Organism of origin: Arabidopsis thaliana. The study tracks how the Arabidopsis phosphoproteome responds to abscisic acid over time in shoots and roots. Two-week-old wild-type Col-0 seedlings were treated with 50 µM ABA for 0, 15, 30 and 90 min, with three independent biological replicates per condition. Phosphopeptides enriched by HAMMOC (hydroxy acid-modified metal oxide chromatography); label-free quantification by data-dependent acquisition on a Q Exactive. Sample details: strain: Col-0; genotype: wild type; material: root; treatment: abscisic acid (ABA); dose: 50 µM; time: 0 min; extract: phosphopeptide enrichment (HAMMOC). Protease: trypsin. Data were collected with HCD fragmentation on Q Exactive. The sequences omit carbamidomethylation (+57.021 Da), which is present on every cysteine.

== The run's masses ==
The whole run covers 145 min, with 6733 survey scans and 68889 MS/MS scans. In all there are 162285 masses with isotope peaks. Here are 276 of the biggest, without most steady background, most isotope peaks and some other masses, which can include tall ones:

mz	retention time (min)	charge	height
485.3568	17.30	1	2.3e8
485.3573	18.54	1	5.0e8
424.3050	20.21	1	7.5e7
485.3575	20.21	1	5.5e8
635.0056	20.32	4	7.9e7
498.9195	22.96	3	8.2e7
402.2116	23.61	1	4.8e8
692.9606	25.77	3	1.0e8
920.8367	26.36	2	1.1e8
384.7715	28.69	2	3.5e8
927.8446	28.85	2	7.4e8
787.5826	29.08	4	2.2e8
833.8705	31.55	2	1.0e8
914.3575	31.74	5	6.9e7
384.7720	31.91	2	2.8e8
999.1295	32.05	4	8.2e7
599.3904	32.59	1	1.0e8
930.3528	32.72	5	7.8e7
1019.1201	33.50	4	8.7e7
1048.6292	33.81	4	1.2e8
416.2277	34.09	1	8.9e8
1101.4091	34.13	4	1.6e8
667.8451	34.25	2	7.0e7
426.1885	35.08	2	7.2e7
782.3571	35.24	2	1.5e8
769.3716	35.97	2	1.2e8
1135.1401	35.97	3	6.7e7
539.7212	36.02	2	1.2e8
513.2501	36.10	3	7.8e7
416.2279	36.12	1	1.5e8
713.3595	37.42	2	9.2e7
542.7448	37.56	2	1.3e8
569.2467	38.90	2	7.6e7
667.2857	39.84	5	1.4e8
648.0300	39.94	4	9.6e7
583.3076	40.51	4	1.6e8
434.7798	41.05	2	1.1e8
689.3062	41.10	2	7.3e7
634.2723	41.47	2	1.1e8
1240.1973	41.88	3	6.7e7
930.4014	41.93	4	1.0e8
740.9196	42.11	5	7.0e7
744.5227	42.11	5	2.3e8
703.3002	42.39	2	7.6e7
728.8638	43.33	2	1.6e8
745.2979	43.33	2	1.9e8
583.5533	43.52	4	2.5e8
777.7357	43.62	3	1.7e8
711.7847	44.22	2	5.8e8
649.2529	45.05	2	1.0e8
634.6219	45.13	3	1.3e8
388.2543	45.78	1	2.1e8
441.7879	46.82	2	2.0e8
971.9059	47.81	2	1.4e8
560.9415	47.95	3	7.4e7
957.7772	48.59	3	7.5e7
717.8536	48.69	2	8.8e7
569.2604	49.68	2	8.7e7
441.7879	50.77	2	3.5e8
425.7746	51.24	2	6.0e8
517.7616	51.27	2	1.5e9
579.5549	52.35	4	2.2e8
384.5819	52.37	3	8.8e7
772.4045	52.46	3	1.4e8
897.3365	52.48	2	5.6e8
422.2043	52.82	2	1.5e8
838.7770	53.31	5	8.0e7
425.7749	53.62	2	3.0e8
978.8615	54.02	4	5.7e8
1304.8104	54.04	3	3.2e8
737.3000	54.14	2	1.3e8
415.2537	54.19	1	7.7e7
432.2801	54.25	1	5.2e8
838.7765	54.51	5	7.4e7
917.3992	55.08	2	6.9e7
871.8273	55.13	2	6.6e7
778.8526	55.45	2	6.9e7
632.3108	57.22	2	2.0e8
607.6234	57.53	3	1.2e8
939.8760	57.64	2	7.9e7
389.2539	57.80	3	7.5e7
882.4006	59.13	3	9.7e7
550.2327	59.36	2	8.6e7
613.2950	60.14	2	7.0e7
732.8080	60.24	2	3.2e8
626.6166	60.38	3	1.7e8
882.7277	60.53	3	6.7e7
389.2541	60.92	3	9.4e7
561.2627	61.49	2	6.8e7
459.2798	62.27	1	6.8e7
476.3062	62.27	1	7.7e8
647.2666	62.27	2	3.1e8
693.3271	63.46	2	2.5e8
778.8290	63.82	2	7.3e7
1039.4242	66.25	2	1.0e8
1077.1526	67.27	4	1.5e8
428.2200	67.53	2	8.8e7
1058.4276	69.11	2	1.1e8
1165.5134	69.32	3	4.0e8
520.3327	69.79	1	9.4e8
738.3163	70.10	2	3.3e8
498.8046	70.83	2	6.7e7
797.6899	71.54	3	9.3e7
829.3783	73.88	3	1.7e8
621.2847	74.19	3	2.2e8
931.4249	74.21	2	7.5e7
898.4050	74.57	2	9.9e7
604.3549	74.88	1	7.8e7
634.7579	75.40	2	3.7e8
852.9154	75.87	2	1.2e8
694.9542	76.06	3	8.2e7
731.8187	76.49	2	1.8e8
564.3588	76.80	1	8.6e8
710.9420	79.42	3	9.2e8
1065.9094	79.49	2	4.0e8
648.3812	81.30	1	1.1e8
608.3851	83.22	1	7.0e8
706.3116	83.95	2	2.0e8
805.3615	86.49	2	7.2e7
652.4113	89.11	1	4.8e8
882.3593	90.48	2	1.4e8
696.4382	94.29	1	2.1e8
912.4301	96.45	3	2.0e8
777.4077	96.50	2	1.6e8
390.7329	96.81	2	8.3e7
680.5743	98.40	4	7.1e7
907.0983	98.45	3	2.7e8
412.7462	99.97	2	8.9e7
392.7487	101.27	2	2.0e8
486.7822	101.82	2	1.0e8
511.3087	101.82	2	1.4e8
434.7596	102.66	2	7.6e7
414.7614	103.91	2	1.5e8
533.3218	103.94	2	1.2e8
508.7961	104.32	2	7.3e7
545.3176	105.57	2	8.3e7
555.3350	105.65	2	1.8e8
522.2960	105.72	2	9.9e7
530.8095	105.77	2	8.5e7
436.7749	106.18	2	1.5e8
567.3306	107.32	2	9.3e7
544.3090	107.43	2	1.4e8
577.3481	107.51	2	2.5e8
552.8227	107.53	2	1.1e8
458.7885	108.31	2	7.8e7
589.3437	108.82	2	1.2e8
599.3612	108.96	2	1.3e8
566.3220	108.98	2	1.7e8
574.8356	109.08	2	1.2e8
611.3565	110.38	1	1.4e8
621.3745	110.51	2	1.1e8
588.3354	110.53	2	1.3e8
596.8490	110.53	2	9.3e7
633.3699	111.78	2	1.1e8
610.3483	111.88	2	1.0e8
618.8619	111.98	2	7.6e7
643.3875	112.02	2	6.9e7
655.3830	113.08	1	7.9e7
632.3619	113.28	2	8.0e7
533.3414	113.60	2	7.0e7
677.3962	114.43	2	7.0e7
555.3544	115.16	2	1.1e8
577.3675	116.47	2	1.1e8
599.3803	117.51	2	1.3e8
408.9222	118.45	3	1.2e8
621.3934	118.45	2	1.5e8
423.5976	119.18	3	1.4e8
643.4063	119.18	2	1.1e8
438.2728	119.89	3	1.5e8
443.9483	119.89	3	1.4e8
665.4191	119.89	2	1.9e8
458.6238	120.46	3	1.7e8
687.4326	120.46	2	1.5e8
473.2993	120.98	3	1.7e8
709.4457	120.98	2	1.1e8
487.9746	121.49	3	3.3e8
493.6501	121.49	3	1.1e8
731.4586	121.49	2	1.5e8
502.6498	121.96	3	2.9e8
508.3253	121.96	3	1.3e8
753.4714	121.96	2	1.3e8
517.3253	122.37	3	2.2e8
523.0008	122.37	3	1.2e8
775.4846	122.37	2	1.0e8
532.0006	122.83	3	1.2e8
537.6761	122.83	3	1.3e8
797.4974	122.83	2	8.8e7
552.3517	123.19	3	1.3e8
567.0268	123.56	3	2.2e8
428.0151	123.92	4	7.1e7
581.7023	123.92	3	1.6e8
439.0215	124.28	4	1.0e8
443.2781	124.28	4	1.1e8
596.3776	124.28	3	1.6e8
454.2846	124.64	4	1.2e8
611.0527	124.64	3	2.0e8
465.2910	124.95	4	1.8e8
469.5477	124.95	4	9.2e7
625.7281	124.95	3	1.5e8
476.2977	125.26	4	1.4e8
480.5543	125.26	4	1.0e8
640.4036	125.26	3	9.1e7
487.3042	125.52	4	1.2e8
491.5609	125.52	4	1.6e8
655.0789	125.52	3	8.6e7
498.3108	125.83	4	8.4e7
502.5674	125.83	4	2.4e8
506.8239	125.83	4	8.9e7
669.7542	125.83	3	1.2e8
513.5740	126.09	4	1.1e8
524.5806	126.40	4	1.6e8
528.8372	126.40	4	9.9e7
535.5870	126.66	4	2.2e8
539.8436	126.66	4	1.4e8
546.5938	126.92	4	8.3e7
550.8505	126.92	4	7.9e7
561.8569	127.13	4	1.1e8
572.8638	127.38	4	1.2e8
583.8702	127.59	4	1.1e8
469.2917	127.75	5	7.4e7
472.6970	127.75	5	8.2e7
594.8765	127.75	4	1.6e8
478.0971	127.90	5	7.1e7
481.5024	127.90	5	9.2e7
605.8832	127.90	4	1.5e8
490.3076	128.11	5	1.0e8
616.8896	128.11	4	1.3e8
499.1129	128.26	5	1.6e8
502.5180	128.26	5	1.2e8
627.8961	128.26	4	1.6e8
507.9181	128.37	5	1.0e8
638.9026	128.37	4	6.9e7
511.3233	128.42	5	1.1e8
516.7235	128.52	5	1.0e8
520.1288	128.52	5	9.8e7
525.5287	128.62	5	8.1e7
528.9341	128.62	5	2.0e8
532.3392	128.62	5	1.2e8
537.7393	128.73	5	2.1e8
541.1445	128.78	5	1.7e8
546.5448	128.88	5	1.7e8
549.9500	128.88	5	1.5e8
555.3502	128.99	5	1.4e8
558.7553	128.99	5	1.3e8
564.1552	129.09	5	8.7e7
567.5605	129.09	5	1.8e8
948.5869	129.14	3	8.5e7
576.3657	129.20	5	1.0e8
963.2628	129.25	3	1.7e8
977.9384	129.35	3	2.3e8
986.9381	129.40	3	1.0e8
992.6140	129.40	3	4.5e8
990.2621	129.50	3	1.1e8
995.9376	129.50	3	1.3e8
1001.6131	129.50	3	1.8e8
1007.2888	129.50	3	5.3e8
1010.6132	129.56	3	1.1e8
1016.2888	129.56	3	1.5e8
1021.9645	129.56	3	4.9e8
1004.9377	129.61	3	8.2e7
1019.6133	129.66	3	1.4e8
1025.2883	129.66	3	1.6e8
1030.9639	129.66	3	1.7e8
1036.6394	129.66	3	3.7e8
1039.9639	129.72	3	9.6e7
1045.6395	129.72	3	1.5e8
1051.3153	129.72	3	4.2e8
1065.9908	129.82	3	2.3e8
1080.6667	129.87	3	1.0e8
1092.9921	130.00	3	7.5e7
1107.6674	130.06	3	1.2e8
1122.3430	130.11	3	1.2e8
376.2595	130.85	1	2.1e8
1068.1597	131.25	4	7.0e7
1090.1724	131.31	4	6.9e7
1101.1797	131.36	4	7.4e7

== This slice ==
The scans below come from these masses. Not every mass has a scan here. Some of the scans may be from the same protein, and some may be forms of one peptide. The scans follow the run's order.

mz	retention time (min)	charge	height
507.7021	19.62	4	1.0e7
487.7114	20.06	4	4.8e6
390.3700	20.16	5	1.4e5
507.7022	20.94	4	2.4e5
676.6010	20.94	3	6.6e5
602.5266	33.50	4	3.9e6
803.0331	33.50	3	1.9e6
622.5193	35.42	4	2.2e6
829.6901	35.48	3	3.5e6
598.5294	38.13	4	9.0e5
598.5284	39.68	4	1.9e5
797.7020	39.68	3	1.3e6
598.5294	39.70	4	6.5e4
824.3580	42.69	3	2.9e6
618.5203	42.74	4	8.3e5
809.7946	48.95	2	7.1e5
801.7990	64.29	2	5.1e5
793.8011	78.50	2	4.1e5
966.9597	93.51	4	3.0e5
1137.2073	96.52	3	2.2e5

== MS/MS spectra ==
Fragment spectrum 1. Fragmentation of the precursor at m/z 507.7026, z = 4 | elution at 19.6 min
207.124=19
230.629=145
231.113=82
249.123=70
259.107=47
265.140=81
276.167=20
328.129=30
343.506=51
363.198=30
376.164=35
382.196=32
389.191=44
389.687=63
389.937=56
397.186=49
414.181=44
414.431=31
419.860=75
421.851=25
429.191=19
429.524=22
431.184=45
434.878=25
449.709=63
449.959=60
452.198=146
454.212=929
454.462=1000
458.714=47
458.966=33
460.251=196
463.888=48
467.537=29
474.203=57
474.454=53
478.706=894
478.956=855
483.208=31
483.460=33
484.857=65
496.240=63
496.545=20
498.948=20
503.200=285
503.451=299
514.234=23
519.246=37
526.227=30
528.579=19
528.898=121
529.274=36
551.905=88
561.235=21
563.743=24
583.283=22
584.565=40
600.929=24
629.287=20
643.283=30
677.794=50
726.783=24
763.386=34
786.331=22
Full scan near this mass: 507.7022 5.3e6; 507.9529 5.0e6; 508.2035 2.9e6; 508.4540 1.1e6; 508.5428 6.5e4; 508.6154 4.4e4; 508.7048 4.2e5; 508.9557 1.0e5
Top candidate: EFS(ph)PSHHHQPHS(ph)PSTR
Certainty: likely
Close rivals: EFSPS(ph)HHHQPHS(ph)PSTR, long shot
Assignments under the best match: 230.629 y4^2+, 249.123 a2, 259.107 b2-H2O, 265.140 y5-H3PO4^2+, 276.167 y2, 363.198 y3, 376.164 y9^3+, 382.196 y7-H3PO4^2+, 421.851 y10^3+, 431.184 y7^2+, 460.251 y4, 467.537 y11^3+, 483.208 prec-H3PO4^4+, 483.460 prec-H3PO4^4+ isotope, 496.545 y12^3+, 503.200 prec-H2O^4+, 503.451 prec-NH3^4+, 528.898 y13^3+, 529.274 y5-H3PO4, 563.743 y9^2+, 583.283 y10-H3PO4^2+, 584.565 y14^3+, 763.386 y7-H3PO4

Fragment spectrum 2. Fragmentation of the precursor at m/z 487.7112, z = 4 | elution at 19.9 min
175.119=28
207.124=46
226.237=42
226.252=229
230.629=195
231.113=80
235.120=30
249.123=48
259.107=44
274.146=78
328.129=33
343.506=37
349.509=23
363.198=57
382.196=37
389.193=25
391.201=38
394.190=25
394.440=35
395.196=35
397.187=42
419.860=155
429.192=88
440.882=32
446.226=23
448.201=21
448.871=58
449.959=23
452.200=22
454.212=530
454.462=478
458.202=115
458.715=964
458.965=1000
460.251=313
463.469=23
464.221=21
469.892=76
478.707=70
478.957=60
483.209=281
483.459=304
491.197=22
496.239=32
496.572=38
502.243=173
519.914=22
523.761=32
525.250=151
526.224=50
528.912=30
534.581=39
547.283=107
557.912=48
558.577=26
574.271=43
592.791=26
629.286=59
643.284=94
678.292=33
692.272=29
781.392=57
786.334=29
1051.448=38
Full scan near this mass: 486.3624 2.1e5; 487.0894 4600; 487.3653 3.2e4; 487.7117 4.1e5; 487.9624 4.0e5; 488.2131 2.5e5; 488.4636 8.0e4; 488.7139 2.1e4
Top candidate: EFS(ph)PSHHHQPHSPSTR
Certainty: likely
Close rivals: EFSPS(ph)HHHQPHSPSTR, long shot
Assignments under the best match: 175.119 y1, 230.629 y4^2+, 249.123 a2, 259.107 b2-H2O, 274.146 y5^2+, 349.509 y9^3+, 363.198 y3, 382.196 y7-H2O^2+, 391.201 y7^2+, 395.196 y10^3+, 440.882 y11^3+, 446.226 y8-H2O^2+, 460.251 y4, 469.892 y12^3+, 483.209 prec-H2O^4+, 483.459 prec-NH3^4+, 502.243 y13^3+, 523.761 y9^2+, 547.283 y5, 557.912 y14^3+, 692.272 b11-H2O^2+, 781.392 y7

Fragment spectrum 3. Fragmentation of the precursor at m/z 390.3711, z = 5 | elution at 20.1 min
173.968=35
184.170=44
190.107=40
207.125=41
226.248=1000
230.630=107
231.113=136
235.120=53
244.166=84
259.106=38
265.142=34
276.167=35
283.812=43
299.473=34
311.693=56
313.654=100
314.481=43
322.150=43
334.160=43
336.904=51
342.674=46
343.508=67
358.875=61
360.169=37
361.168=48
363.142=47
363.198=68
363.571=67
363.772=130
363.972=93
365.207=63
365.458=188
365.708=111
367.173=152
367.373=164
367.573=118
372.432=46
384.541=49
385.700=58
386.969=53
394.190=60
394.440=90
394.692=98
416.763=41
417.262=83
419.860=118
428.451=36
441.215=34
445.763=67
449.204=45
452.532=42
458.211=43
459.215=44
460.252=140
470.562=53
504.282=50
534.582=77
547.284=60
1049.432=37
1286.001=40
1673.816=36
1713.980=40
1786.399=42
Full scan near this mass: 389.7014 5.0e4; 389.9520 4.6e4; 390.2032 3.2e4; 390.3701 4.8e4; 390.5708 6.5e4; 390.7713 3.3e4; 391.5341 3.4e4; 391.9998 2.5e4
Top candidate: EFS(ph)PSHHHQPHSPSTR
Certainty: likely
Close rivals: EFSPS(ph)HHHQPHSPSTR, long shot
Assignments under the best match: 230.630 y4^2+, 259.106 b2-H2O, 265.142 y5-H2O^2+, 276.167 y2, 334.160 y6-NH3^2+, 342.674 y6^2+, 363.198 y3, 386.969 prec-NH3^5+, 460.252 y4, 547.284 y5

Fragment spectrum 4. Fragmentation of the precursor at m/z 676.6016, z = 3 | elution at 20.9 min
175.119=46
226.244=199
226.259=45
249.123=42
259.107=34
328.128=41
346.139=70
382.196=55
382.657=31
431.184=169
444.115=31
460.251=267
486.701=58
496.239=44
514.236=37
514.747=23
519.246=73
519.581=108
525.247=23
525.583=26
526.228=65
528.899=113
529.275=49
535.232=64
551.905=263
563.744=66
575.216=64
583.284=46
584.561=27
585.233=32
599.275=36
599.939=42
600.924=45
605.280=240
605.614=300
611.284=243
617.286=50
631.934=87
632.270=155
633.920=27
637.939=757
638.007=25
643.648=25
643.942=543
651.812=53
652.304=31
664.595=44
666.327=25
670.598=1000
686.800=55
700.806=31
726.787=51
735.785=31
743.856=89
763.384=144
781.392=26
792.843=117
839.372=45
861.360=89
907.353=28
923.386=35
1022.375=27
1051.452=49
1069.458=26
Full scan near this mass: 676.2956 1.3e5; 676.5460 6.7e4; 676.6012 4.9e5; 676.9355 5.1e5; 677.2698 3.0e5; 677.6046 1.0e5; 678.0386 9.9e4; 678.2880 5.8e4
Top candidate: EFS(ph)PSHHHQPHS(ph)PSTR
Certainty: near certain
Assignments: 175.119 y1, 249.123 a2, 259.107 b2-H2O, 346.139 b3-H3PO4, 382.196 y7-H3PO4^2+, 382.657 y6^2+, 431.184 y7^2+, 444.115 b3, 460.251 y4, 486.701 y8-NH3^2+, 528.899 y13^3+, 529.275 y5-H3PO4, 535.232 b9-H3PO4^2+, 563.744 y9^2+, 575.216 b9-H2O^2+, 583.284 y10-H3PO4^2+, 584.561 y14^3+, 632.270 y10^2+, 643.942 prec-H3PO4^3+, 651.812 y11-H3PO4^2+, 666.327 y6-H3PO4, 670.598 prec-H2O^3+, 700.806 y11^2+, 735.785 b12-H3PO4^2+, 743.856 y13-H3PO4^2+, 763.384 y7-H3PO4, 792.843 y13^2+, 861.360 y7, 1069.458 b9-H3PO4

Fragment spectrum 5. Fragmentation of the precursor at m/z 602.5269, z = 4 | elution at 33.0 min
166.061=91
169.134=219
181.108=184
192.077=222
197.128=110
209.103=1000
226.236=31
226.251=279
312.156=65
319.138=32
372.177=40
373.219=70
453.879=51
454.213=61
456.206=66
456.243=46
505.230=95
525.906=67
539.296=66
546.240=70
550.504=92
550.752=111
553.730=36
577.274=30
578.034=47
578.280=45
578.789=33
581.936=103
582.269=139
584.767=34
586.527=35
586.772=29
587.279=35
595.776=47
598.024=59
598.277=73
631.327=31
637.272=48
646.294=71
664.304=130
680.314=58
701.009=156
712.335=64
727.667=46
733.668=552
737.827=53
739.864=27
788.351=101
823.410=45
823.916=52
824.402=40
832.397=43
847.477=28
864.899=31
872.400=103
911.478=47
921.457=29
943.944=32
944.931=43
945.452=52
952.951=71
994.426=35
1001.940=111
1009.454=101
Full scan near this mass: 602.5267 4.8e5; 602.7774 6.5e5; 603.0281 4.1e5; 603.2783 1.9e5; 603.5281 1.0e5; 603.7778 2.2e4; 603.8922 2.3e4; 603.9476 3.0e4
Top candidate: AHPVDGSPATDGGHVPM(ox)KPS(ph)PTR
Certainty: very likely
Assignments: 169.134 internal-PV-CO, 181.108 a2, 197.128 internal-PV, 209.103 b2, 312.156 internal-PVD, 319.138 y5^2+, 372.177 b8-H2O^2+, 373.219 y3, 453.879 y12^3+, 454.213 y12^3+ isotope, 456.206 internal-PVDGS, 456.243 y8-H3PO4^2+, 505.230 y8^2+, 525.906 y14^3+, 539.296 y5-H3PO4, 550.504 y21^4+, 550.752 y21^4+ isotope, 577.274 b6, 578.034 prec-H3PO4^4+, 578.280 prec-H3PO4^4+ isotope, 581.936 y16^3+, 582.269 y16^3+ isotope, 584.767 y22^4+, 586.527 prec-CH4SO^4+, 598.024 prec-H2O^4+, 598.277 prec-NH3^4+, 631.327 y12-H3PO4^2+, 637.272 y5, 646.294 b7-H2O, 664.304 b7, 680.314 y12^2+, 733.668 y21^3+, 737.827 y13^2+, 788.351 y14^2+, 823.410 y16-H3PO4^2+, 823.916 y16-H3PO4^2+ isotope, 832.397 b9, 872.400 y16^2+, 911.478 y8-H3PO4, 945.452 y8-CH4SO, 952.951 y19-H3PO4^2+, 1001.940 y19^2+, 1009.454 y8

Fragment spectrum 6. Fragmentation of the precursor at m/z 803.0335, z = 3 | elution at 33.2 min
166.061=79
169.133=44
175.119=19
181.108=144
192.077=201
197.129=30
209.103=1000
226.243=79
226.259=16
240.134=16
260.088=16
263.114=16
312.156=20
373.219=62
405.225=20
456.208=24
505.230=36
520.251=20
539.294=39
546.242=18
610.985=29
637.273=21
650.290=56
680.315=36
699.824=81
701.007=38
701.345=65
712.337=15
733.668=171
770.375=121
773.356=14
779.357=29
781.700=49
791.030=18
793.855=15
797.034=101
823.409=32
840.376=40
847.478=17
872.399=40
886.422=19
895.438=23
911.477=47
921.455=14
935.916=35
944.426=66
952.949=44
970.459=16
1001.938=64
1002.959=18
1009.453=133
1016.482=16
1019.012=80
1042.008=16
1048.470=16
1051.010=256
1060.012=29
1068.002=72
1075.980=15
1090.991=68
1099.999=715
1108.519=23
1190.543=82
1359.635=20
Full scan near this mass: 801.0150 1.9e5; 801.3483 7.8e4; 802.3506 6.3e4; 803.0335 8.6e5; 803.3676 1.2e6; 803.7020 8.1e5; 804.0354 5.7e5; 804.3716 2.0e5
Same neutral mass as scan 5, at another charge and at about the same time. The peaks in common include that scan's y3, y5, y8, y8^2+, y12^2+, y16^2+, y19^2+ and y21^3+.
Top candidate: AHPVDGSPATDGGHVPM(ox)KPS(ph)PTR
Certainty: very likely
Assignments: 169.133 internal-PV-CO, 175.119 y1, 181.108 a2, 197.129 internal-PV, 209.103 b2, 260.088 internal-DGS, 312.156 internal-PVD, 373.219 y3, 405.225 b4, 456.208 internal-PVDGS, 505.230 y8^2+, 520.251 b5, 539.294 y5-H3PO4, 637.273 y5, 650.290 b14^2+, 680.315 y12^2+, 699.824 b15^2+, 733.668 y21^3+, 770.375 prec-H3PO4^3+, 779.357 y22^3+, 781.700 prec-CH4SO^3+, 797.034 prec-H2O^3+, 823.409 y16-H3PO4^2+, 872.399 y16^2+, 895.438 y18-H3PO4^2+, 911.477 y8-H3PO4, 935.916 y18-NH3^2+, 944.426 y18^2+, 952.949 y19-H3PO4^2+, 1001.938 y19^2+, 1009.453 y8, 1048.470 b11, 1051.010 y21-H3PO4^2+, 1068.002 b22-H3PO4^2+, 1090.991 y21-H2O^2+, 1099.999 y21^2+, 1108.519 y9, 1359.635 y12

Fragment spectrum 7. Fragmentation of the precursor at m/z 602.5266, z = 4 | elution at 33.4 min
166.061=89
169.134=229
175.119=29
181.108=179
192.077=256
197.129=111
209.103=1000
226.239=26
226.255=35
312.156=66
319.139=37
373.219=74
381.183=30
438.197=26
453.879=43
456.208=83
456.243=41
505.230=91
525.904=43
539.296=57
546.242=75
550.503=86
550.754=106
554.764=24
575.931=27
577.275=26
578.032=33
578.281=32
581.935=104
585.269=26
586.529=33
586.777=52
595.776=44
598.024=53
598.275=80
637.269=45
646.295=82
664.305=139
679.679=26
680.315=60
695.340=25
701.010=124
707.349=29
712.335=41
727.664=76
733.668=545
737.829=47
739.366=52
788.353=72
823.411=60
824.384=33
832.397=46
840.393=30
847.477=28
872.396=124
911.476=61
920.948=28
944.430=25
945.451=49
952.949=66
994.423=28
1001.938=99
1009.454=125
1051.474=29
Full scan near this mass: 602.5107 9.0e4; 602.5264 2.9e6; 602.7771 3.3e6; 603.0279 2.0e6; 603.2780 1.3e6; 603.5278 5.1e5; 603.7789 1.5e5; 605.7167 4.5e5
Same precursor as scan 5 and at about the same time. Recurring here: scan 5's y13^2+, y14^2+, y14^3+, y16^2+, y16^3+, y19^2+, y21^3+ and y21^4+.
Top candidate: AHPVDGSPATDGGHVPM(ox)KPS(ph)PTR
Certainty: near certain
Assignments: 169.134 internal-PV-CO, 175.119 y1, 181.108 a2, 197.129 internal-PV, 209.103 b2, 312.156 internal-PVD, 319.139 y5^2+, 373.219 y3, 381.183 b8^2+, 453.879 y12^3+, 456.208 internal-PVDGS, 456.243 y8-H3PO4^2+, 505.230 y8^2+, 525.904 y14^3+, 539.296 y5-H3PO4, 550.503 y21^4+, 550.754 y21^4+ isotope, 554.764 y9^2+, 577.275 b6, 578.032 prec-H3PO4^4+, 578.281 prec-H3PO4^4+ isotope, 581.935 y16^3+, 586.529 prec-CH4SO^4+, 586.777 prec-CH4SO^4+ isotope, 598.024 prec-H2O^4+, 598.275 prec-NH3^4+, 637.269 y5, 646.295 b7-H2O, 664.305 b7, 680.315 y12^2+, 733.668 y21^3+, 737.829 y13^2+, 739.366 y14-H3PO4^2+, 788.353 y14^2+, 823.411 y16-H3PO4^2+, 832.397 b9, 840.393 y16-CH4SO^2+, 872.396 y16^2+, 911.476 y8-H3PO4, 944.430 y18^2+, 945.451 y8-CH4SO, 952.949 y19-H3PO4^2+, 1001.938 y19^2+, 1009.454 y8, 1051.474 y20^2+

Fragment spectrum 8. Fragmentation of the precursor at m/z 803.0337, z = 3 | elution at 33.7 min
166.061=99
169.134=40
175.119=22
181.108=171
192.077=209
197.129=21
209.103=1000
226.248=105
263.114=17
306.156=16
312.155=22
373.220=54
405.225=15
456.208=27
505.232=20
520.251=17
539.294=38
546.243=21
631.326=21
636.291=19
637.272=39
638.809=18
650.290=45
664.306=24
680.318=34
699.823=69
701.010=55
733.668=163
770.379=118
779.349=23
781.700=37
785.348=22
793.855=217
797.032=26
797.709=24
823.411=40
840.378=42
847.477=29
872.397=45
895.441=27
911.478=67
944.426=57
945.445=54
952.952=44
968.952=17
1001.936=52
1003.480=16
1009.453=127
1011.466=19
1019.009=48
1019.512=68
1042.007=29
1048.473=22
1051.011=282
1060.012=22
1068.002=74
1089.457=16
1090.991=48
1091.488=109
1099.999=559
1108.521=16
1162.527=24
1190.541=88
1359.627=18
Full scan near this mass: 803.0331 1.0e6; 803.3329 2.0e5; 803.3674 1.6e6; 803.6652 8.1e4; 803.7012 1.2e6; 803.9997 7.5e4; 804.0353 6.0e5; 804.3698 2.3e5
The same precursor as scan 6 and at about the same time. The peaks in common include that scan's y9, y12, y12^2+, y16^2+, y18^2+, y19^2+, y21^2+ and y21^3+.
Top candidate: AHPVDGSPATDGGHVPM(ox)KPS(ph)PTR
Certainty: near certain
Assignments: 169.134 internal-PV-CO, 175.119 y1, 181.108 a2, 197.129 internal-PV, 209.103 b2, 306.156 b3, 312.155 internal-PVD, 373.220 y3, 405.225 b4, 456.208 internal-PVDGS, 505.232 y8^2+, 520.251 b5, 539.294 y5-H3PO4, 631.326 y12-H3PO4^2+, 637.272 y5, 650.290 b14^2+, 664.306 b7, 680.318 y12^2+, 699.823 b15^2+, 733.668 y21^3+, 770.379 prec-H3PO4^3+, 779.349 y14-H2O^2+, 781.700 prec-CH4SO^3+, 797.032 prec-H2O^3+, 823.411 y16-H3PO4^2+, 872.397 y16^2+, 895.441 y18-H3PO4^2+, 911.478 y8-H3PO4, 944.426 y18^2+, 952.952 y19-H3PO4^2+, 968.952 b20-H3PO4^2+, 1001.936 y19^2+, 1009.453 y8, 1048.473 b11, 1051.011 y21-H3PO4^2+, 1068.002 b22-H3PO4^2+, 1090.991 y21-H2O^2+, 1091.488 y9-NH3, 1099.999 y21^2+, 1108.521 y9, 1359.627 y12

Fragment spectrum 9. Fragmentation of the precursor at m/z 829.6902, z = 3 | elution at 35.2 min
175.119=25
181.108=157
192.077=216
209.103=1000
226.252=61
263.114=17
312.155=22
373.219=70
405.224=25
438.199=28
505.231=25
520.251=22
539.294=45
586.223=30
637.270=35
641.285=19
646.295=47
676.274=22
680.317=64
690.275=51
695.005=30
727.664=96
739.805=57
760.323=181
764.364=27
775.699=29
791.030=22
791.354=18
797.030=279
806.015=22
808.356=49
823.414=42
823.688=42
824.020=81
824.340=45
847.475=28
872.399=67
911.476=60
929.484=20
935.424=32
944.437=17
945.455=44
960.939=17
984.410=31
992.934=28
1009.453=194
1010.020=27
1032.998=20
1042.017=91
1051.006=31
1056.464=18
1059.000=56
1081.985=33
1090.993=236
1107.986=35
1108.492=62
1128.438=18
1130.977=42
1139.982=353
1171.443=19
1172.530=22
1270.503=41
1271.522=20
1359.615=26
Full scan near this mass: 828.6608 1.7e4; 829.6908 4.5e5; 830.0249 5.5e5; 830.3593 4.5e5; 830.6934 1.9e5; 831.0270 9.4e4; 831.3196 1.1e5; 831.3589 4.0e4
Against scan 8, this peptide measures about 79.97 Da heavier. Shared peaks include that scan's y1, y3, y5, y8, y8^2+, y12, y12^2+ and y16^2+. Shifted by that mass, divided by the ion's charge: that scan's b11 to 1128.438, b14^2+ to 690.275, b15^2+ to 739.805, y18^2+ to 984.410, y21^2+ to 1139.982.
Top candidate: AHPVDGS(ph)PATDGGHVPM(ox)KPS(ph)PTR
Certainty: very likely
Assignments: 175.119 y1, 181.108 a2, 209.103 b2, 312.155 internal-PVD, 373.219 y3, 405.224 b4, 505.231 y8^2+, 520.251 b5, 539.294 y5-H3PO4, 637.270 y5, 641.285 b14-H3PO4^2+, 646.295 b7-H3PO4, 680.317 y12^2+, 690.275 b14^2+, 739.805 b15^2+, 760.323 y21^3+, 797.030 prec-H3PO4^3+, 806.015 y22^3+, 808.356 prec-CH4SO^3+, 823.414 y16-H3PO4^2+, 823.688 prec-H2O^3+, 824.020 prec-NH3^3+, 872.399 y16^2+, 911.476 y8-H3PO4, 935.424 y18-H3PO4^2+, 945.455 y8-CH4SO, 984.410 y18^2+, 992.934 y19-H3PO4^2+, 1009.453 y8, 1090.993 y21-H3PO4^2+, 1107.986 b22-H3PO4^2+, 1108.492 b22-H3PO4^2+ isotope, 1128.438 b11, 1130.977 y21-H2O^2+, 1139.982 y21^2+, 1359.615 y12

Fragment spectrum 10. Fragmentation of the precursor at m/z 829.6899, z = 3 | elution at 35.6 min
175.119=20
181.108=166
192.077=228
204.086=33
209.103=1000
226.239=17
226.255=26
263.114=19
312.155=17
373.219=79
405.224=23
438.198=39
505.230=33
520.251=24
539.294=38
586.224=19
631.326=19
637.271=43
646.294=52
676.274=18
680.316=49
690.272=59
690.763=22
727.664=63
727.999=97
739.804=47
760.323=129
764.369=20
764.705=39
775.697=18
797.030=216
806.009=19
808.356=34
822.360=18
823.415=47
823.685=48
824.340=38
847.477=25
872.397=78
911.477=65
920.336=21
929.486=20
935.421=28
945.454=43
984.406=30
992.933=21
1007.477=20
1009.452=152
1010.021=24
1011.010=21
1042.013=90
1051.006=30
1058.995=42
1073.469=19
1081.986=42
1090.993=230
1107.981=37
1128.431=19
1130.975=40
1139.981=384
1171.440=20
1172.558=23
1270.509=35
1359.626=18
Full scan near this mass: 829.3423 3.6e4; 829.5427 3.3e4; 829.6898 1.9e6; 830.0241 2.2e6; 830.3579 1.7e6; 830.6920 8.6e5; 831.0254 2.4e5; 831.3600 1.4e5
The same precursor as scan 9 and at about the same time. The peaks in common include scan 9's y8^2+, y12, y12^2+, y16^2+, y18^2+, y21^2+, y21^3+ and y22^3+.
Top candidate: AHPVDGS(ph)PATDGGHVPM(ox)KPS(ph)PTR
Certainty: very likely
Assignments: 175.119 y1, 181.108 a2, 209.103 b2, 312.155 internal-PVD, 373.219 y3, 405.224 b4, 505.230 y8^2+, 520.251 b5, 539.294 y5-H3PO4, 631.326 y12-H3PO4^2+, 637.271 y5, 646.294 b7-H3PO4, 680.316 y12^2+, 690.272 b14^2+, 739.804 b15^2+, 760.323 y21^3+, 797.030 prec-H3PO4^3+, 806.009 y22^3+, 808.356 prec-CH4SO^3+, 823.415 y16-H3PO4^2+, 823.685 prec-H2O^3+, 872.397 y16^2+, 911.477 y8-H3PO4, 935.421 y18-H3PO4^2+, 945.454 y8-CH4SO, 984.406 y18^2+, 992.933 y19-H3PO4^2+, 1009.452 y8, 1090.993 y21-H3PO4^2+, 1107.981 b22-H3PO4^2+, 1128.431 b11, 1130.975 y21-H2O^2+, 1139.981 y21^2+, 1359.626 y12

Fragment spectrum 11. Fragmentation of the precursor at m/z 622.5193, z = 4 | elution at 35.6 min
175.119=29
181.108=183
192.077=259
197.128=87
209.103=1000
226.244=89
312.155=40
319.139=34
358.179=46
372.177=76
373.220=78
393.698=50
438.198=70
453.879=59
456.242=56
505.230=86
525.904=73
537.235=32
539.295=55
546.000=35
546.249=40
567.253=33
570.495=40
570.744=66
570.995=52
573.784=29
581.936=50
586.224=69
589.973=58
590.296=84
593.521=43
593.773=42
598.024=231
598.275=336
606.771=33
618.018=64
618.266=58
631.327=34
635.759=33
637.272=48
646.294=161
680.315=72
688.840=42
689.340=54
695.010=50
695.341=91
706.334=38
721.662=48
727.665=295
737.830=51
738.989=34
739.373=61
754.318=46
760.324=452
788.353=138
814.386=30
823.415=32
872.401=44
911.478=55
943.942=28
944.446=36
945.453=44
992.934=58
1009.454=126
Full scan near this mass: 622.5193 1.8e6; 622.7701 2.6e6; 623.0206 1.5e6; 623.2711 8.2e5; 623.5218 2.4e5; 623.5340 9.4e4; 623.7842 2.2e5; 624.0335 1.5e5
Same neutral mass as scan 10, in a different charge state and at about the same time. Recurring here: scan 10's y1, y3, y5, y8, y8^2+, y12^2+, y16^2+ and y21^3+.
Top candidate: AHPVDGS(ph)PATDGGHVPM(ox)KPS(ph)PTR
Certainty: near certain
Assignments: 175.119 y1, 181.108 a2, 197.128 internal-PV, 209.103 b2, 312.155 internal-PVD, 319.139 y5^2+, 372.177 b8-H3PO4^2+, 373.220 y3, 453.879 y12^3+, 456.242 y8-H3PO4^2+, 505.230 y8^2+, 525.904 y14^3+, 539.295 y5-H3PO4, 546.249 y9-NH3^2+, 570.495 y21^4+, 570.744 y21^4+ isotope, 570.995 y21^4+ 2nd isotope, 581.936 y16^3+, 598.024 prec-H3PO4^4+, 598.275 prec-H3PO4^4+ isotope, 618.018 prec-H2O^4+, 618.266 prec-NH3^4+, 631.327 y12-H3PO4^2+, 637.272 y5, 646.294 b7-H3PO4, 680.315 y12^2+, 688.840 y13-H3PO4^2+, 689.340 y13-H3PO4^2+ isotope, 737.830 y13^2+, 760.324 y21^3+, 788.353 y14^2+, 814.386 b9-H3PO4, 823.415 y16-H3PO4^2+, 872.401 y16^2+, 911.478 y8-H3PO4, 945.453 y8-CH4SO, 992.934 y19-H3PO4^2+, 1009.454 y8

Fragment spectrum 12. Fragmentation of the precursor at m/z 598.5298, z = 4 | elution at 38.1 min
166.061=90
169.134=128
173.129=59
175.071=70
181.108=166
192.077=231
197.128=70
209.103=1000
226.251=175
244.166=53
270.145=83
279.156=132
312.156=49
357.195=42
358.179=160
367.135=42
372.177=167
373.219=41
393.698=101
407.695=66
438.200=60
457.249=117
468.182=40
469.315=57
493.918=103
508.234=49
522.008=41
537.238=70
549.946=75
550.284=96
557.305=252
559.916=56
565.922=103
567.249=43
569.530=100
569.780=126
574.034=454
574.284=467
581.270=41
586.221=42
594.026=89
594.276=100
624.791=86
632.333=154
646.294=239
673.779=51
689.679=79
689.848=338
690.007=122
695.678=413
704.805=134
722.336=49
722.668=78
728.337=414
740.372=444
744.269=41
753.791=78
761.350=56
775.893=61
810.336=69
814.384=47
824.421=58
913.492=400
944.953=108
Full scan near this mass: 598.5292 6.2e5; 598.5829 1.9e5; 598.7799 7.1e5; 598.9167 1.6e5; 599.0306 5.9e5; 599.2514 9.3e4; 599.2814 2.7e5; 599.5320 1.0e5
Against scan 7, the neutral mass is about 15.99 Da lighter. Recurring here: that scan's b2 and y3. Moved by the same mass, divided by the ion's charge: that scan's y21^3+ to 728.337.
Top candidate: AHPVDGS(ph)PATDGGHVPMKPSPTR
Certainty: very likely
Assignments: 169.134 internal-PV-CO, 181.108 a2, 197.128 internal-PV, 209.103 b2, 270.145 internal-PAT, 279.156 y5^2+, 312.156 internal-PVD, 357.195 internal-PMK, 367.135 internal-DGGH, 372.177 b8-H3PO4^2+, 373.219 y3, 407.695 b9-H3PO4^2+, 457.249 y8^2+, 493.918 y14^3+, 549.946 y16^3+, 550.284 y16^3+ isotope, 557.305 y5, 574.034 prec-H3PO4^4+, 574.284 prec-H3PO4^4+ isotope, 594.026 prec-H2O^4+, 594.276 prec-NH3^4+, 632.333 y12^2+, 646.294 b7-H3PO4, 689.848 y13^2+, 728.337 y21^3+, 740.372 y14^2+, 744.269 b7, 775.893 y15^2+, 814.384 b9-H3PO4, 824.421 y16^2+, 913.492 y8, 944.953 y19-H3PO4^2+

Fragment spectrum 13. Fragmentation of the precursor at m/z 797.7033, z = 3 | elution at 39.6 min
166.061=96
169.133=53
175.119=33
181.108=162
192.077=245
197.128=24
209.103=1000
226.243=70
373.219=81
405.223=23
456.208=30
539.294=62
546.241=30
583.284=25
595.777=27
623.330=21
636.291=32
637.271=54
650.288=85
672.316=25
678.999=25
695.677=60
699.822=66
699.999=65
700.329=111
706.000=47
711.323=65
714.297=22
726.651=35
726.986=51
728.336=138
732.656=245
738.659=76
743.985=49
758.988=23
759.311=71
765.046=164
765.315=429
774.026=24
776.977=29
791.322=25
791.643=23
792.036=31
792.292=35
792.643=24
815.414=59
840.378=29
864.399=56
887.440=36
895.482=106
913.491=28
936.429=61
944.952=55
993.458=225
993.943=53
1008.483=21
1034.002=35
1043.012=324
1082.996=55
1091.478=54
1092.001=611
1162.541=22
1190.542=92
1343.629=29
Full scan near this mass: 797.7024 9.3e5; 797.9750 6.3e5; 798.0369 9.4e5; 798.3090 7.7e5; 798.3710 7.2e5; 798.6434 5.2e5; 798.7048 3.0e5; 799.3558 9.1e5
Same neutral mass as scan 12, in a different charge state, but 2 min later. A modification may sit on another residue here, which would move the fragments between the two sites. Shared peaks include scan 12's b2, y3 and y21^3+.
Top candidate: AHPVDGSPATDGGHVPMKPS(ph)PTR
Certainty: very likely
Assignments: 169.133 internal-PV-CO, 175.119 y1, 181.108 a2, 197.128 internal-PV, 209.103 b2, 373.219 y3, 405.223 b4, 456.208 internal-PVDGS, 539.294 y5-H3PO4, 623.330 y12-H3PO4^2+, 637.271 y5, 650.288 b14^2+, 672.316 y12^2+, 699.822 b15^2+, 700.329 b15^2+ isotope, 728.336 y21^3+, 765.046 prec-H3PO4^3+, 774.026 y22^3+, 815.414 y16-H3PO4^2+, 864.399 y16^2+, 887.440 y18-H3PO4^2+, 895.482 y8-H3PO4, 936.429 y18^2+, 944.952 y19-H3PO4^2+, 993.458 y8, 993.943 y19^2+, 1043.012 y21-H3PO4^2+, 1082.996 y21-H2O^2+, 1092.001 y21^2+, 1343.629 y12

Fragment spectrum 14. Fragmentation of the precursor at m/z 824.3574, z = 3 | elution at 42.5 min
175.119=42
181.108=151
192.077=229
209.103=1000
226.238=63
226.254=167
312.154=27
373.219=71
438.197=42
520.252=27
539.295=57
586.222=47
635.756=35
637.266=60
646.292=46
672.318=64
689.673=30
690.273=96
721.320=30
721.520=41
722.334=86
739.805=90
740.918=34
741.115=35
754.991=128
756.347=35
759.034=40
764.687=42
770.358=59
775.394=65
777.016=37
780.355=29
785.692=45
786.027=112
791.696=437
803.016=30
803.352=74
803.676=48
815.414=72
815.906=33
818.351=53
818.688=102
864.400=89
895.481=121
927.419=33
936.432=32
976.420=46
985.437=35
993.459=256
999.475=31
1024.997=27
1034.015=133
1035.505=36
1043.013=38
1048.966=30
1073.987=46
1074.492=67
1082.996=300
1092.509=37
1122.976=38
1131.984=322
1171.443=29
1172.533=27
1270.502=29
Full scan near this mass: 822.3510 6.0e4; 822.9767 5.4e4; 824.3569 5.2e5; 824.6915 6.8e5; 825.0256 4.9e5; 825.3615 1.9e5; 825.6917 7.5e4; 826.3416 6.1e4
Against scan 12, the neutral mass is about 79.96 Da heavier. The peaks in common include scan 12's b2 and y3. Moved by the same mass, divided by the ion's charge: scan 12's y5 to 637.266, y8 to 993.459, y12^2+ to 672.318, y14^2+ to 780.355, y16^2+ to 864.400.
Top candidate: AHPVDGS(ph)PATDGGHVPMKPS(ph)PTR
Certainty: very likely
Assignments: 175.119 y1, 181.108 a2, 209.103 b2, 312.154 internal-PVD, 373.219 y3, 520.252 b5, 539.295 y5-H3PO4, 637.266 y5, 646.292 b7-H3PO4, 672.318 y12^2+, 690.273 b14^2+, 721.320 y13-NH3^2+, 739.805 b15^2+, 754.991 y21^3+, 780.355 y14^2+, 791.696 prec-H3PO4^3+, 815.414 y16-H3PO4^2+, 818.351 prec-H2O^3+, 818.688 prec-NH3^3+, 864.400 y16^2+, 895.481 y8-H3PO4, 927.419 y18-H3PO4^2+, 993.459 y8, 1082.996 y21-H3PO4^2+, 1122.976 y21-H2O^2+, 1131.984 y21^2+

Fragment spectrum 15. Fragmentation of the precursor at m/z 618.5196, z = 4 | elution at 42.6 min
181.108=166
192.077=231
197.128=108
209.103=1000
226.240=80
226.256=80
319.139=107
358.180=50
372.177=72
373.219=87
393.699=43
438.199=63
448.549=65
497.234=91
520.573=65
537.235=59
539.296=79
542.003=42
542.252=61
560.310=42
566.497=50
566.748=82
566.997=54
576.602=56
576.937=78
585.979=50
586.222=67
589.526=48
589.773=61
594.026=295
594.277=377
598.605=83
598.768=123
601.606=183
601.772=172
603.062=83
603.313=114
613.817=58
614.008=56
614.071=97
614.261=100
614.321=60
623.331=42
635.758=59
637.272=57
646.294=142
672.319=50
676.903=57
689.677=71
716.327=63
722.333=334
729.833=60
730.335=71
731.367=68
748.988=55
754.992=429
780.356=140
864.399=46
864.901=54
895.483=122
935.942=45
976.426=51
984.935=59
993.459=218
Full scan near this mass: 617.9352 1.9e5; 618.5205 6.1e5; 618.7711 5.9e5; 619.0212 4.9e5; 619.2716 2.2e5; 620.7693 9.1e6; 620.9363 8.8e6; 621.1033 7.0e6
Same neutral mass as scan 14, in a different charge state and at about the same time. The peaks in common include that scan's b2, y3, y5, y8, y12^2+, y14^2+, y16^2+ and y21^3+.
Top candidate: AHPVDGS(ph)PATDGGHVPMKPS(ph)PTR
Certainty: near certain
Assignments: 181.108 a2, 197.128 internal-PV, 209.103 b2, 319.139 y5^2+, 372.177 b8-H3PO4^2+, 373.219 y3, 448.549 y12^3+, 497.234 y8^2+, 520.573 y14^3+, 539.296 y5-H3PO4, 566.497 y21^4+, 566.748 y21^4+ isotope, 566.997 y21^4+ 2nd isotope, 576.602 y16^3+, 576.937 y16^3+ isotope, 594.026 prec-H3PO4^4+, 594.277 prec-H3PO4^4+ isotope, 614.261 prec-NH3^4+, 623.331 y12-H3PO4^2+, 637.272 y5, 646.294 b7-H3PO4, 672.319 y12^2+, 729.833 y13^2+, 730.335 y13^2+ isotope, 731.367 y14-H3PO4^2+, 754.992 y21^3+, 780.356 y14^2+, 864.399 y16^2+, 864.901 y16^2+ isotope, 895.483 y8-H3PO4, 984.935 y19-H3PO4^2+, 993.459 y8

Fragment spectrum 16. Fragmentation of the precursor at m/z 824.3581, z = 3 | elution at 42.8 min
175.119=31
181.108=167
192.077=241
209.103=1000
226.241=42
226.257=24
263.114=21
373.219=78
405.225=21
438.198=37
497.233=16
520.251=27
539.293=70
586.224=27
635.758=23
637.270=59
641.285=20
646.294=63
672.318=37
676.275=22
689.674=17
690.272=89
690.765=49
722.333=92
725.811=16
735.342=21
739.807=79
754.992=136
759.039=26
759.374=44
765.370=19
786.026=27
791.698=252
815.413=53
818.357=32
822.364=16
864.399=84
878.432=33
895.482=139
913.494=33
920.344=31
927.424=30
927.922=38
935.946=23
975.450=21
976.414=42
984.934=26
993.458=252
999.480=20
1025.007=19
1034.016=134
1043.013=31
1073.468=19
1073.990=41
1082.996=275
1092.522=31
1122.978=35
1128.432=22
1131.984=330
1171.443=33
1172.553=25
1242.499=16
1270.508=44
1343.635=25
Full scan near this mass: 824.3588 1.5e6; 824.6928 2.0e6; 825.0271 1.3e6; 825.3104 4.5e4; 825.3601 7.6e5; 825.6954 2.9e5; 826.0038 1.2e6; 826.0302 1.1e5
The same precursor as scan 14 and at about the same time. Recurring here: that scan's y1, y3, y5, y8, y12^2+, y16^2+, y21^2+ and y21^3+.
Top candidate: AHPVDGS(ph)PATDGGHVPMKPS(ph)PTR
Certainty: near certain
Assignments: 175.119 y1, 181.108 a2, 209.103 b2, 373.219 y3, 405.225 b4, 497.233 y8^2+, 520.251 b5, 539.293 y5-H3PO4, 637.270 y5, 641.285 b14-H3PO4^2+, 646.294 b7-H3PO4, 672.318 y12^2+, 690.272 b14^2+, 739.807 b15^2+, 754.992 y21^3+, 765.370 y6, 791.698 prec-H3PO4^3+, 815.413 y16-H3PO4^2+, 818.357 prec-H2O^3+, 864.399 y16^2+, 895.482 y8-H3PO4, 927.424 y18-H3PO4^2+, 927.922 y18-H3PO4^2+ isotope, 975.450 y8-H2O, 976.414 y18^2+, 984.934 y19-H3PO4^2+, 993.458 y8, 1082.996 y21-H3PO4^2+, 1092.522 y9, 1122.978 y21-H2O^2+, 1128.432 b11, 1131.984 y21^2+, 1343.635 y12

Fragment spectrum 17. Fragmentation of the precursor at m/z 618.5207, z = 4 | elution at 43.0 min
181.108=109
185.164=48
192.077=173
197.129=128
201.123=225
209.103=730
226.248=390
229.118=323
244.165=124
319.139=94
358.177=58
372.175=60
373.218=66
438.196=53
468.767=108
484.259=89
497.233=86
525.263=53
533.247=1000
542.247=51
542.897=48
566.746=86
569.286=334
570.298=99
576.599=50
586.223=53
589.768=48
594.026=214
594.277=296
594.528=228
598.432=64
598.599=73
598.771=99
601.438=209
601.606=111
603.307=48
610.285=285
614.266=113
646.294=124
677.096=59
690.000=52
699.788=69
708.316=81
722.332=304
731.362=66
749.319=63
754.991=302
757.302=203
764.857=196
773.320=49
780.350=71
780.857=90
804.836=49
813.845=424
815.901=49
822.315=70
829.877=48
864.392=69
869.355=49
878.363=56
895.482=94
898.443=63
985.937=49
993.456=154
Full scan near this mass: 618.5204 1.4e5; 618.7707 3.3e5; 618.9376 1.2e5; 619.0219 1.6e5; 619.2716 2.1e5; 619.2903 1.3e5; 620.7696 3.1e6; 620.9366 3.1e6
The same neutral mass as scan 16, at another charge and at about the same time. Recurring here: that scan's b2, y3, y8, y8^2+, y16^2+ and y21^3+.
Top candidate: AHPVDGS(ph)PATDGGHVPMKPS(ph)PTR
Certainty: very likely
Assignments: 181.108 a2, 209.103 b2, 319.139 y5^2+, 372.175 b8-H3PO4^2+, 373.218 y3, 497.233 y8^2+, 576.599 y16^3+, 594.026 prec-H3PO4^4+, 594.277 prec-H3PO4^4+ isotope, 594.528 prec-H3PO4^4+ 2nd isotope, 614.266 prec-NH3^4+, 646.294 b7-H3PO4, 731.362 y14-H3PO4^2+, 754.991 y21^3+, 780.350 y14^2+, 780.857 y14^2+ isotope, 864.392 y16^2+, 895.482 y8-H3PO4, 993.456 y8

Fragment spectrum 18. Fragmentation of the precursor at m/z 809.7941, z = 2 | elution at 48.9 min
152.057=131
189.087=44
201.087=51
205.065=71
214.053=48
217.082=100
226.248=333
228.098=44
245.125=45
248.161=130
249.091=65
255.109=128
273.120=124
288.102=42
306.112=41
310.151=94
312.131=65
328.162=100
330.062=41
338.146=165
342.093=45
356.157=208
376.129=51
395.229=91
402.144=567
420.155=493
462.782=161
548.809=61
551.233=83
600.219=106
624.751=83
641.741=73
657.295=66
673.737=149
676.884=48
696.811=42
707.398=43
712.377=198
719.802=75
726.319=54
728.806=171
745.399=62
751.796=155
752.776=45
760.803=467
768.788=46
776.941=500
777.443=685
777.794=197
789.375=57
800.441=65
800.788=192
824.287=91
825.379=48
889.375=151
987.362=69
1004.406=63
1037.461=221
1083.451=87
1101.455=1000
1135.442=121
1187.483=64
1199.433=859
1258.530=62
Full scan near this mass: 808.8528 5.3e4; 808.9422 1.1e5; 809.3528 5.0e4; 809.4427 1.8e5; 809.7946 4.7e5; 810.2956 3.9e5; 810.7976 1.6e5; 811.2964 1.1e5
Top candidate: GGGTM(ox)PDYS(ph)M(ox)DFTK
Certainty: near certain
Assignments: 245.125 a4, 248.161 y2, 249.091 internal-TM(ox), 255.109 b4-H2O, 273.120 b4, 288.102 internal-GTM(ox)-H2O, 306.112 internal-GTM(ox), 356.157 b5-CH4SO, 395.229 y3, 402.144 b5-H2O, 420.155 b5, 551.233 y9-H3PO4^2+, 600.219 y9^2+, 624.751 y10-H3PO4^2+, 641.741 y10-CH4SO^2+, 657.295 y5, 673.737 y10^2+, 726.319 y6-H3PO4, 752.776 y12^2+, 760.803 prec-H3PO4^2+, 777.794 prec-CH4SO^2+, 800.788 prec-H2O^2+, 824.287 y6, 889.375 y7-H3PO4, 987.362 y7, 1004.406 y8-H3PO4, 1101.455 y9-H3PO4, 1135.442 y9-CH4SO, 1199.433 y9

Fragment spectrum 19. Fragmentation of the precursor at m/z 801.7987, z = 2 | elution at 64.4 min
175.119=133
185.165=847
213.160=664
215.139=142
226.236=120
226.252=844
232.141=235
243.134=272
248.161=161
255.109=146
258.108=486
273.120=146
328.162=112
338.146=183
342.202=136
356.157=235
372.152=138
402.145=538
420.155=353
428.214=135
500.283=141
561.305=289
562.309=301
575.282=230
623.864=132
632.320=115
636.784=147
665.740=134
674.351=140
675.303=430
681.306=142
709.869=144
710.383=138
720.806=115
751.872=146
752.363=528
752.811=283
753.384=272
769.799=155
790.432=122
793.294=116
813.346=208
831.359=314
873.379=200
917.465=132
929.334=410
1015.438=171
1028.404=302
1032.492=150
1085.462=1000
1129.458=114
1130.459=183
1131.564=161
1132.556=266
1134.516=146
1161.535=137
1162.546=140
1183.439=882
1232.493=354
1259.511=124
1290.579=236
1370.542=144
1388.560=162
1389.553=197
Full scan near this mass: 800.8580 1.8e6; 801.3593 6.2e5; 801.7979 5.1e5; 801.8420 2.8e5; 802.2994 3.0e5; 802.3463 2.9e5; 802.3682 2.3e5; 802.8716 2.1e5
Relative to scan 18, the neutral mass is about 15.99 Da lighter. Recurring here: that scan's b4, b5 and y2. Moved by the same mass, divided by the ion's charge: scan 18's y9 to 1183.439, y10^2+ to 665.740.
Top candidate: GGGTM(ox)PDYS(ph)MDFTK
Certainty: likely
Close rivals: GGGTM(ox)PDYSMDFT(ph)K, long shot
Assignments under the best match: 248.161 y2, 255.109 b4-H2O, 273.120 b4, 356.157 b5-CH4SO, 402.145 b5-H2O, 420.155 b5, 665.740 y10^2+, 752.811 prec-H3PO4^2+, 769.799 prec-CH4SO^2+, 873.379 y7-H3PO4, 1085.462 y9-H3PO4, 1183.439 y9, 1232.493 y10-H3PO4

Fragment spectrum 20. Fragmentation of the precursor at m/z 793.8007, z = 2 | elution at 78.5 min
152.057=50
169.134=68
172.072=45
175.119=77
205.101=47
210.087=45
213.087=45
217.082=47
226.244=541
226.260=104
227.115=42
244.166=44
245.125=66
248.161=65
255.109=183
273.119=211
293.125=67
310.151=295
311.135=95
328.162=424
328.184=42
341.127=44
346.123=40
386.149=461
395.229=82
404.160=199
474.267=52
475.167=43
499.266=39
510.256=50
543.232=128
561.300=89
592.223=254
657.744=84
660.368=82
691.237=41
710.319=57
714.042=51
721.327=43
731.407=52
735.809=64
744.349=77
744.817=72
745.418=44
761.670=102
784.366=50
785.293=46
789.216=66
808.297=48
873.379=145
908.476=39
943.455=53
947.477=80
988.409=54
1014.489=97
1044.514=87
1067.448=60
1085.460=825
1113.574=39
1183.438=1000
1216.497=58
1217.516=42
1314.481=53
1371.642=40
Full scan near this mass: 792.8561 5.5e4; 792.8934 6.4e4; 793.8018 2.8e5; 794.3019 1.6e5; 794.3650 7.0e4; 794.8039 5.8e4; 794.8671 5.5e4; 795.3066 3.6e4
Against scan 18, this peptide measures about 31.99 Da lighter. Recurring here: that scan's b4, y2 and y3. Shifted by that mass, divided by the ion's charge: that scan's y10^2+ to 657.744.
Top candidate: GGGTMPDYS(ph)MDFTK
Certainty: near certain
Assignments: 172.072 b3, 213.087 internal-PD, 245.125 a4, 248.161 y2, 255.109 b4-H2O, 273.119 b4, 386.149 b5-H2O, 395.229 y3, 404.160 b5, 510.256 y4, 543.232 y9-H3PO4^2+, 592.223 y9^2+, 657.744 y10^2+, 710.319 y6-H3PO4, 744.817 prec-H3PO4^2+, 785.293 prec-NH3^2+, 789.216 internal-PDYS(ph)MD, 808.297 y6, 873.379 y7-H3PO4, 988.409 y8-H3PO4, 1085.460 y9-H3PO4, 1183.438 y9, 1216.497 y10-H3PO4, 1314.481 y10

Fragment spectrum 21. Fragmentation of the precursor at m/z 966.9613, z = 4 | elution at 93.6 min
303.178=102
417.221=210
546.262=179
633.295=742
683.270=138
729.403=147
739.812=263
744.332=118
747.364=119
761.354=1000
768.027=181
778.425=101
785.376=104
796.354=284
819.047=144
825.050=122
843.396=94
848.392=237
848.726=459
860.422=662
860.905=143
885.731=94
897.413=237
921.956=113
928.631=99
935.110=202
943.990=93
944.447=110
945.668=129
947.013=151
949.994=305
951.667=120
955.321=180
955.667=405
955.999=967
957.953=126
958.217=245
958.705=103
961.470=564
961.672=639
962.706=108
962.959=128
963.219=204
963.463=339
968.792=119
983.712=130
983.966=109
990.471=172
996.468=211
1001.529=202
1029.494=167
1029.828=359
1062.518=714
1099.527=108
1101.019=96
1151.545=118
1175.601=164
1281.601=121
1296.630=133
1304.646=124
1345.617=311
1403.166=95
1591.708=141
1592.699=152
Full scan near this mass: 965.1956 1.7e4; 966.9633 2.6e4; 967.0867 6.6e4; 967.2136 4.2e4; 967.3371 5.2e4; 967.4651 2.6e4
Top candidate: DPSRAS(ph)LGNEEELIKPPESATSTAELTTVQSENQR
Certainty: toss-up
Close rivals: DPS(ph)RASLGNEEELIKPPESATSTAELTTVQSENQR, long shot
Assignments under the best match: 303.178 y2, 417.221 y3, 546.262 y4, 633.295 y5, 683.270 b12^2+, 739.812 b13^2+, 744.332 y6-NH3, 747.364 b14-H3PO4^2+, 761.354 y6, 768.027 b21^3+, 796.354 b14^2+, 843.396 y7-NH3, 860.422 y7, 897.413 b25^3+, 935.110 b26^3+, 944.447 y8-NH3, 961.470 y8, 962.706 prec-NH3^4+, 962.959 prec-NH3^4+ isotope, 968.792 b27^3+, 1062.518 y9, 1101.019 b20^2+, 1151.545 b21^2+, 1175.601 y10, 1296.630 b25-H3PO4^2+, 1304.646 y11, 1345.617 b25^2+, 1591.708 b14, 1592.699 b14 isotope

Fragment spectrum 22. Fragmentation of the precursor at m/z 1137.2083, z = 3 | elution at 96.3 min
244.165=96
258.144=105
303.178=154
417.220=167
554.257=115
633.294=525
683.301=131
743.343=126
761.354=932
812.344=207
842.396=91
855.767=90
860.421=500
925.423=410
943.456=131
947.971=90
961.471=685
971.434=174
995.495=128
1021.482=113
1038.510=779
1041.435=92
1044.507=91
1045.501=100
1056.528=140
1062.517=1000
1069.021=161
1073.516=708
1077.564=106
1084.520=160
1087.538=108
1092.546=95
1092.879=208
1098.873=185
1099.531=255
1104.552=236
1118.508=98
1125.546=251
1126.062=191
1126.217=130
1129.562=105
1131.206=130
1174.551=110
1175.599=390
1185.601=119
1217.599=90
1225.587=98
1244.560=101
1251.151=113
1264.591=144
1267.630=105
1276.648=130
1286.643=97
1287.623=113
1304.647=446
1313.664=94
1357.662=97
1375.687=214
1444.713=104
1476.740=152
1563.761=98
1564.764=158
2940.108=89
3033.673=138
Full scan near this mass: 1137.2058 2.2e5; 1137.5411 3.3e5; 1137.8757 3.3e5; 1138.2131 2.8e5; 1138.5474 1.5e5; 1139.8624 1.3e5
Top candidate: AS(ph)LGNEEELIKPPESATSTAELTTVQSENQR
Certainty: near certain
Assignments: 303.178 y2, 417.220 y3, 554.257 b6-H3PO4, 633.294 y5, 683.301 b7-H3PO4, 743.343 y6-H2O, 761.354 y6, 812.344 b8-H3PO4, 860.421 y7, 925.423 b9-H3PO4, 943.456 y8-H2O, 961.471 y8, 1038.510 b10-H3PO4, 1044.507 y9-H2O, 1045.501 y9-NH3, 1062.517 y9, 1069.021 b21-H3PO4^2+, 1073.516 y20^2+, 1104.552 prec-H3PO4^3+, 1131.206 prec-H2O^3+, 1174.551 b22^2+, 1175.599 y10, 1185.601 y22-NH3^2+, 1264.591 b11, 1286.643 y11-H2O, 1287.623 y11-NH3, 1304.647 y11, 1357.662 y12-H2O, 1375.687 y12, 1476.740 y13, 1563.761 y14, 1564.764 y14 isotope

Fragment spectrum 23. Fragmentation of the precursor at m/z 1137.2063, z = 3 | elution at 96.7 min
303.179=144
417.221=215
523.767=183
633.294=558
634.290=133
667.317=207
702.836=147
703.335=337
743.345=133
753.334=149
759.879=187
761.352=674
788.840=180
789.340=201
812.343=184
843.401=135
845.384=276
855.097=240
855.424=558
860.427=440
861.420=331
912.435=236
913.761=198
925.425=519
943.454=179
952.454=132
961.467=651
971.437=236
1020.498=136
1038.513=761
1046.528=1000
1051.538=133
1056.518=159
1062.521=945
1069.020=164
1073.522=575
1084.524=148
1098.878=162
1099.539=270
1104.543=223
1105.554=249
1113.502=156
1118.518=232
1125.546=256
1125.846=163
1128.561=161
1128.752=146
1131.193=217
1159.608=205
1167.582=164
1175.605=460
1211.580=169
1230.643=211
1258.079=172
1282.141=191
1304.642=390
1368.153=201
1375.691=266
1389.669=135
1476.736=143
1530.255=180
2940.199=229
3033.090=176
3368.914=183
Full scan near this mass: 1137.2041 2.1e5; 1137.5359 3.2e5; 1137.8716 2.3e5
Top candidate: AS(ph)LGNEEELIKPPESATSTAELTTVQSENQR
Certainty: toss-up
Close rivals: ASLGNEEELIKPPES(ph)ATSTAELTTVQSENQR, long shot; ASLGNEEELIKPPESATS(ph)TAELTTVQSENQR, long shot; ASLGNEEELIKPPESAT(ph)STAELTTVQSENQR, long shot
Assignments under the best match: 303.179 y2, 417.221 y3, 633.294 y5, 743.345 y6-H2O, 761.352 y6, 812.343 b8-H3PO4, 843.401 y7-NH3, 860.427 y7, 925.425 b9-H3PO4, 943.454 y8-H2O, 961.467 y8, 1038.513 b10-H3PO4, 1062.521 y9, 1069.020 b21-H3PO4^2+, 1073.522 y20^2+, 1104.543 prec-H3PO4^3+, 1125.546 b22-H3PO4^2+, 1128.561 y21-H2O^2+, 1131.193 prec-H2O^3+, 1175.605 y10, 1304.642 y11, 1375.691 y12, 1476.736 y13

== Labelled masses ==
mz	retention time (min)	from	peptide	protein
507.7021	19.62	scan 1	EFS(ph)PSHHHQPHS(ph)PSTR (site uncertain)	hypothetical protein (A0A178UAF4)
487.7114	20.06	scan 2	EFS(ph)PSHHHQPHSPSTR (site uncertain)	hypothetical protein (A0A178UAF4)
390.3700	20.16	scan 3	EFS(ph)PSHHHQPHSPSTR (site uncertain)	hypothetical protein (A0A178UAF4)
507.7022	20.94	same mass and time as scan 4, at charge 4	EFS(ph)PSHHHQPHS(ph)PSTR	hypothetical protein (A0A178UAF4)
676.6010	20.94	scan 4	EFS(ph)PSHHHQPHS(ph)PSTR	hypothetical protein (A0A178UAF4)
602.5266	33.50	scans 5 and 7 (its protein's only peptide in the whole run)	AHPVDGSPATDGGHVPM(ox)KPS(ph)PTR	SULTR1;2 (rests on one peptide)
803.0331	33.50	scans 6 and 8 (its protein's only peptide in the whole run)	AHPVDGSPATDGGHVPM(ox)KPS(ph)PTR	SULTR1;2 (rests on one peptide)
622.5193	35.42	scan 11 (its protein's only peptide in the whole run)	AHPVDGS(ph)PATDGGHVPM(ox)KPS(ph)PTR	SULTR1;2 (rests on one peptide)
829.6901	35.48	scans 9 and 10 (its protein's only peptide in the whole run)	AHPVDGS(ph)PATDGGHVPM(ox)KPS(ph)PTR	SULTR1;2 (rests on one peptide)
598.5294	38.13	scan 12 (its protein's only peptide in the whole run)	AHPVDGS(ph)PATDGGHVPMKPSPTR	SULTR1;2 (rests on one peptide)
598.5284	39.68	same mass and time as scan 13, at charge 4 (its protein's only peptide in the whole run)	AHPVDGSPATDGGHVPMKPS(ph)PTR	SULTR1;2 (rests on one peptide)
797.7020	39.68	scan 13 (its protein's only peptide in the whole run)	AHPVDGSPATDGGHVPMKPS(ph)PTR	SULTR1;2 (rests on one peptide)
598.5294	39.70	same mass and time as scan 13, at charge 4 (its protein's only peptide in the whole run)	AHPVDGSPATDGGHVPMKPS(ph)PTR	SULTR1;2 (rests on one peptide)
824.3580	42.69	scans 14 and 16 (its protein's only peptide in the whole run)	AHPVDGS(ph)PATDGGHVPMKPS(ph)PTR	SULTR1;2 (rests on one peptide)
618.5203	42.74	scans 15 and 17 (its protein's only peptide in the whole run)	AHPVDGS(ph)PATDGGHVPMKPS(ph)PTR	SULTR1;2 (rests on one peptide)
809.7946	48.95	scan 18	GGGTM(ox)PDYS(ph)M(ox)DFTK	hypothetical protein (A0A178UAF4)
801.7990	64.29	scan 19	GGGTM(ox)PDYS(ph)MDFTK (site uncertain)	hypothetical protein (A0A178UAF4)
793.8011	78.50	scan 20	GGGTMPDYS(ph)MDFTK	hypothetical protein (A0A178UAF4)
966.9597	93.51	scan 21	DPSRAS(ph)LGNEEELIKPPESATSTAELTTVQSENQR (site uncertain)	hypothetical protein (A0A178UAF4)
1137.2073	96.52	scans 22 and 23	AS(ph)LGNEEELIKPPESATSTAELTTVQSENQR	hypothetical protein (A0A178UAF4)

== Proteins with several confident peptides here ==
- Scans 1, 2, 3, 4, 18, 19, 20, 21, 22 and 23: 4 peptides of hypothetical protein (At5g09960, A0A178UAF4). These scans cover residues 25-38 and 49-99 of its 112 residues.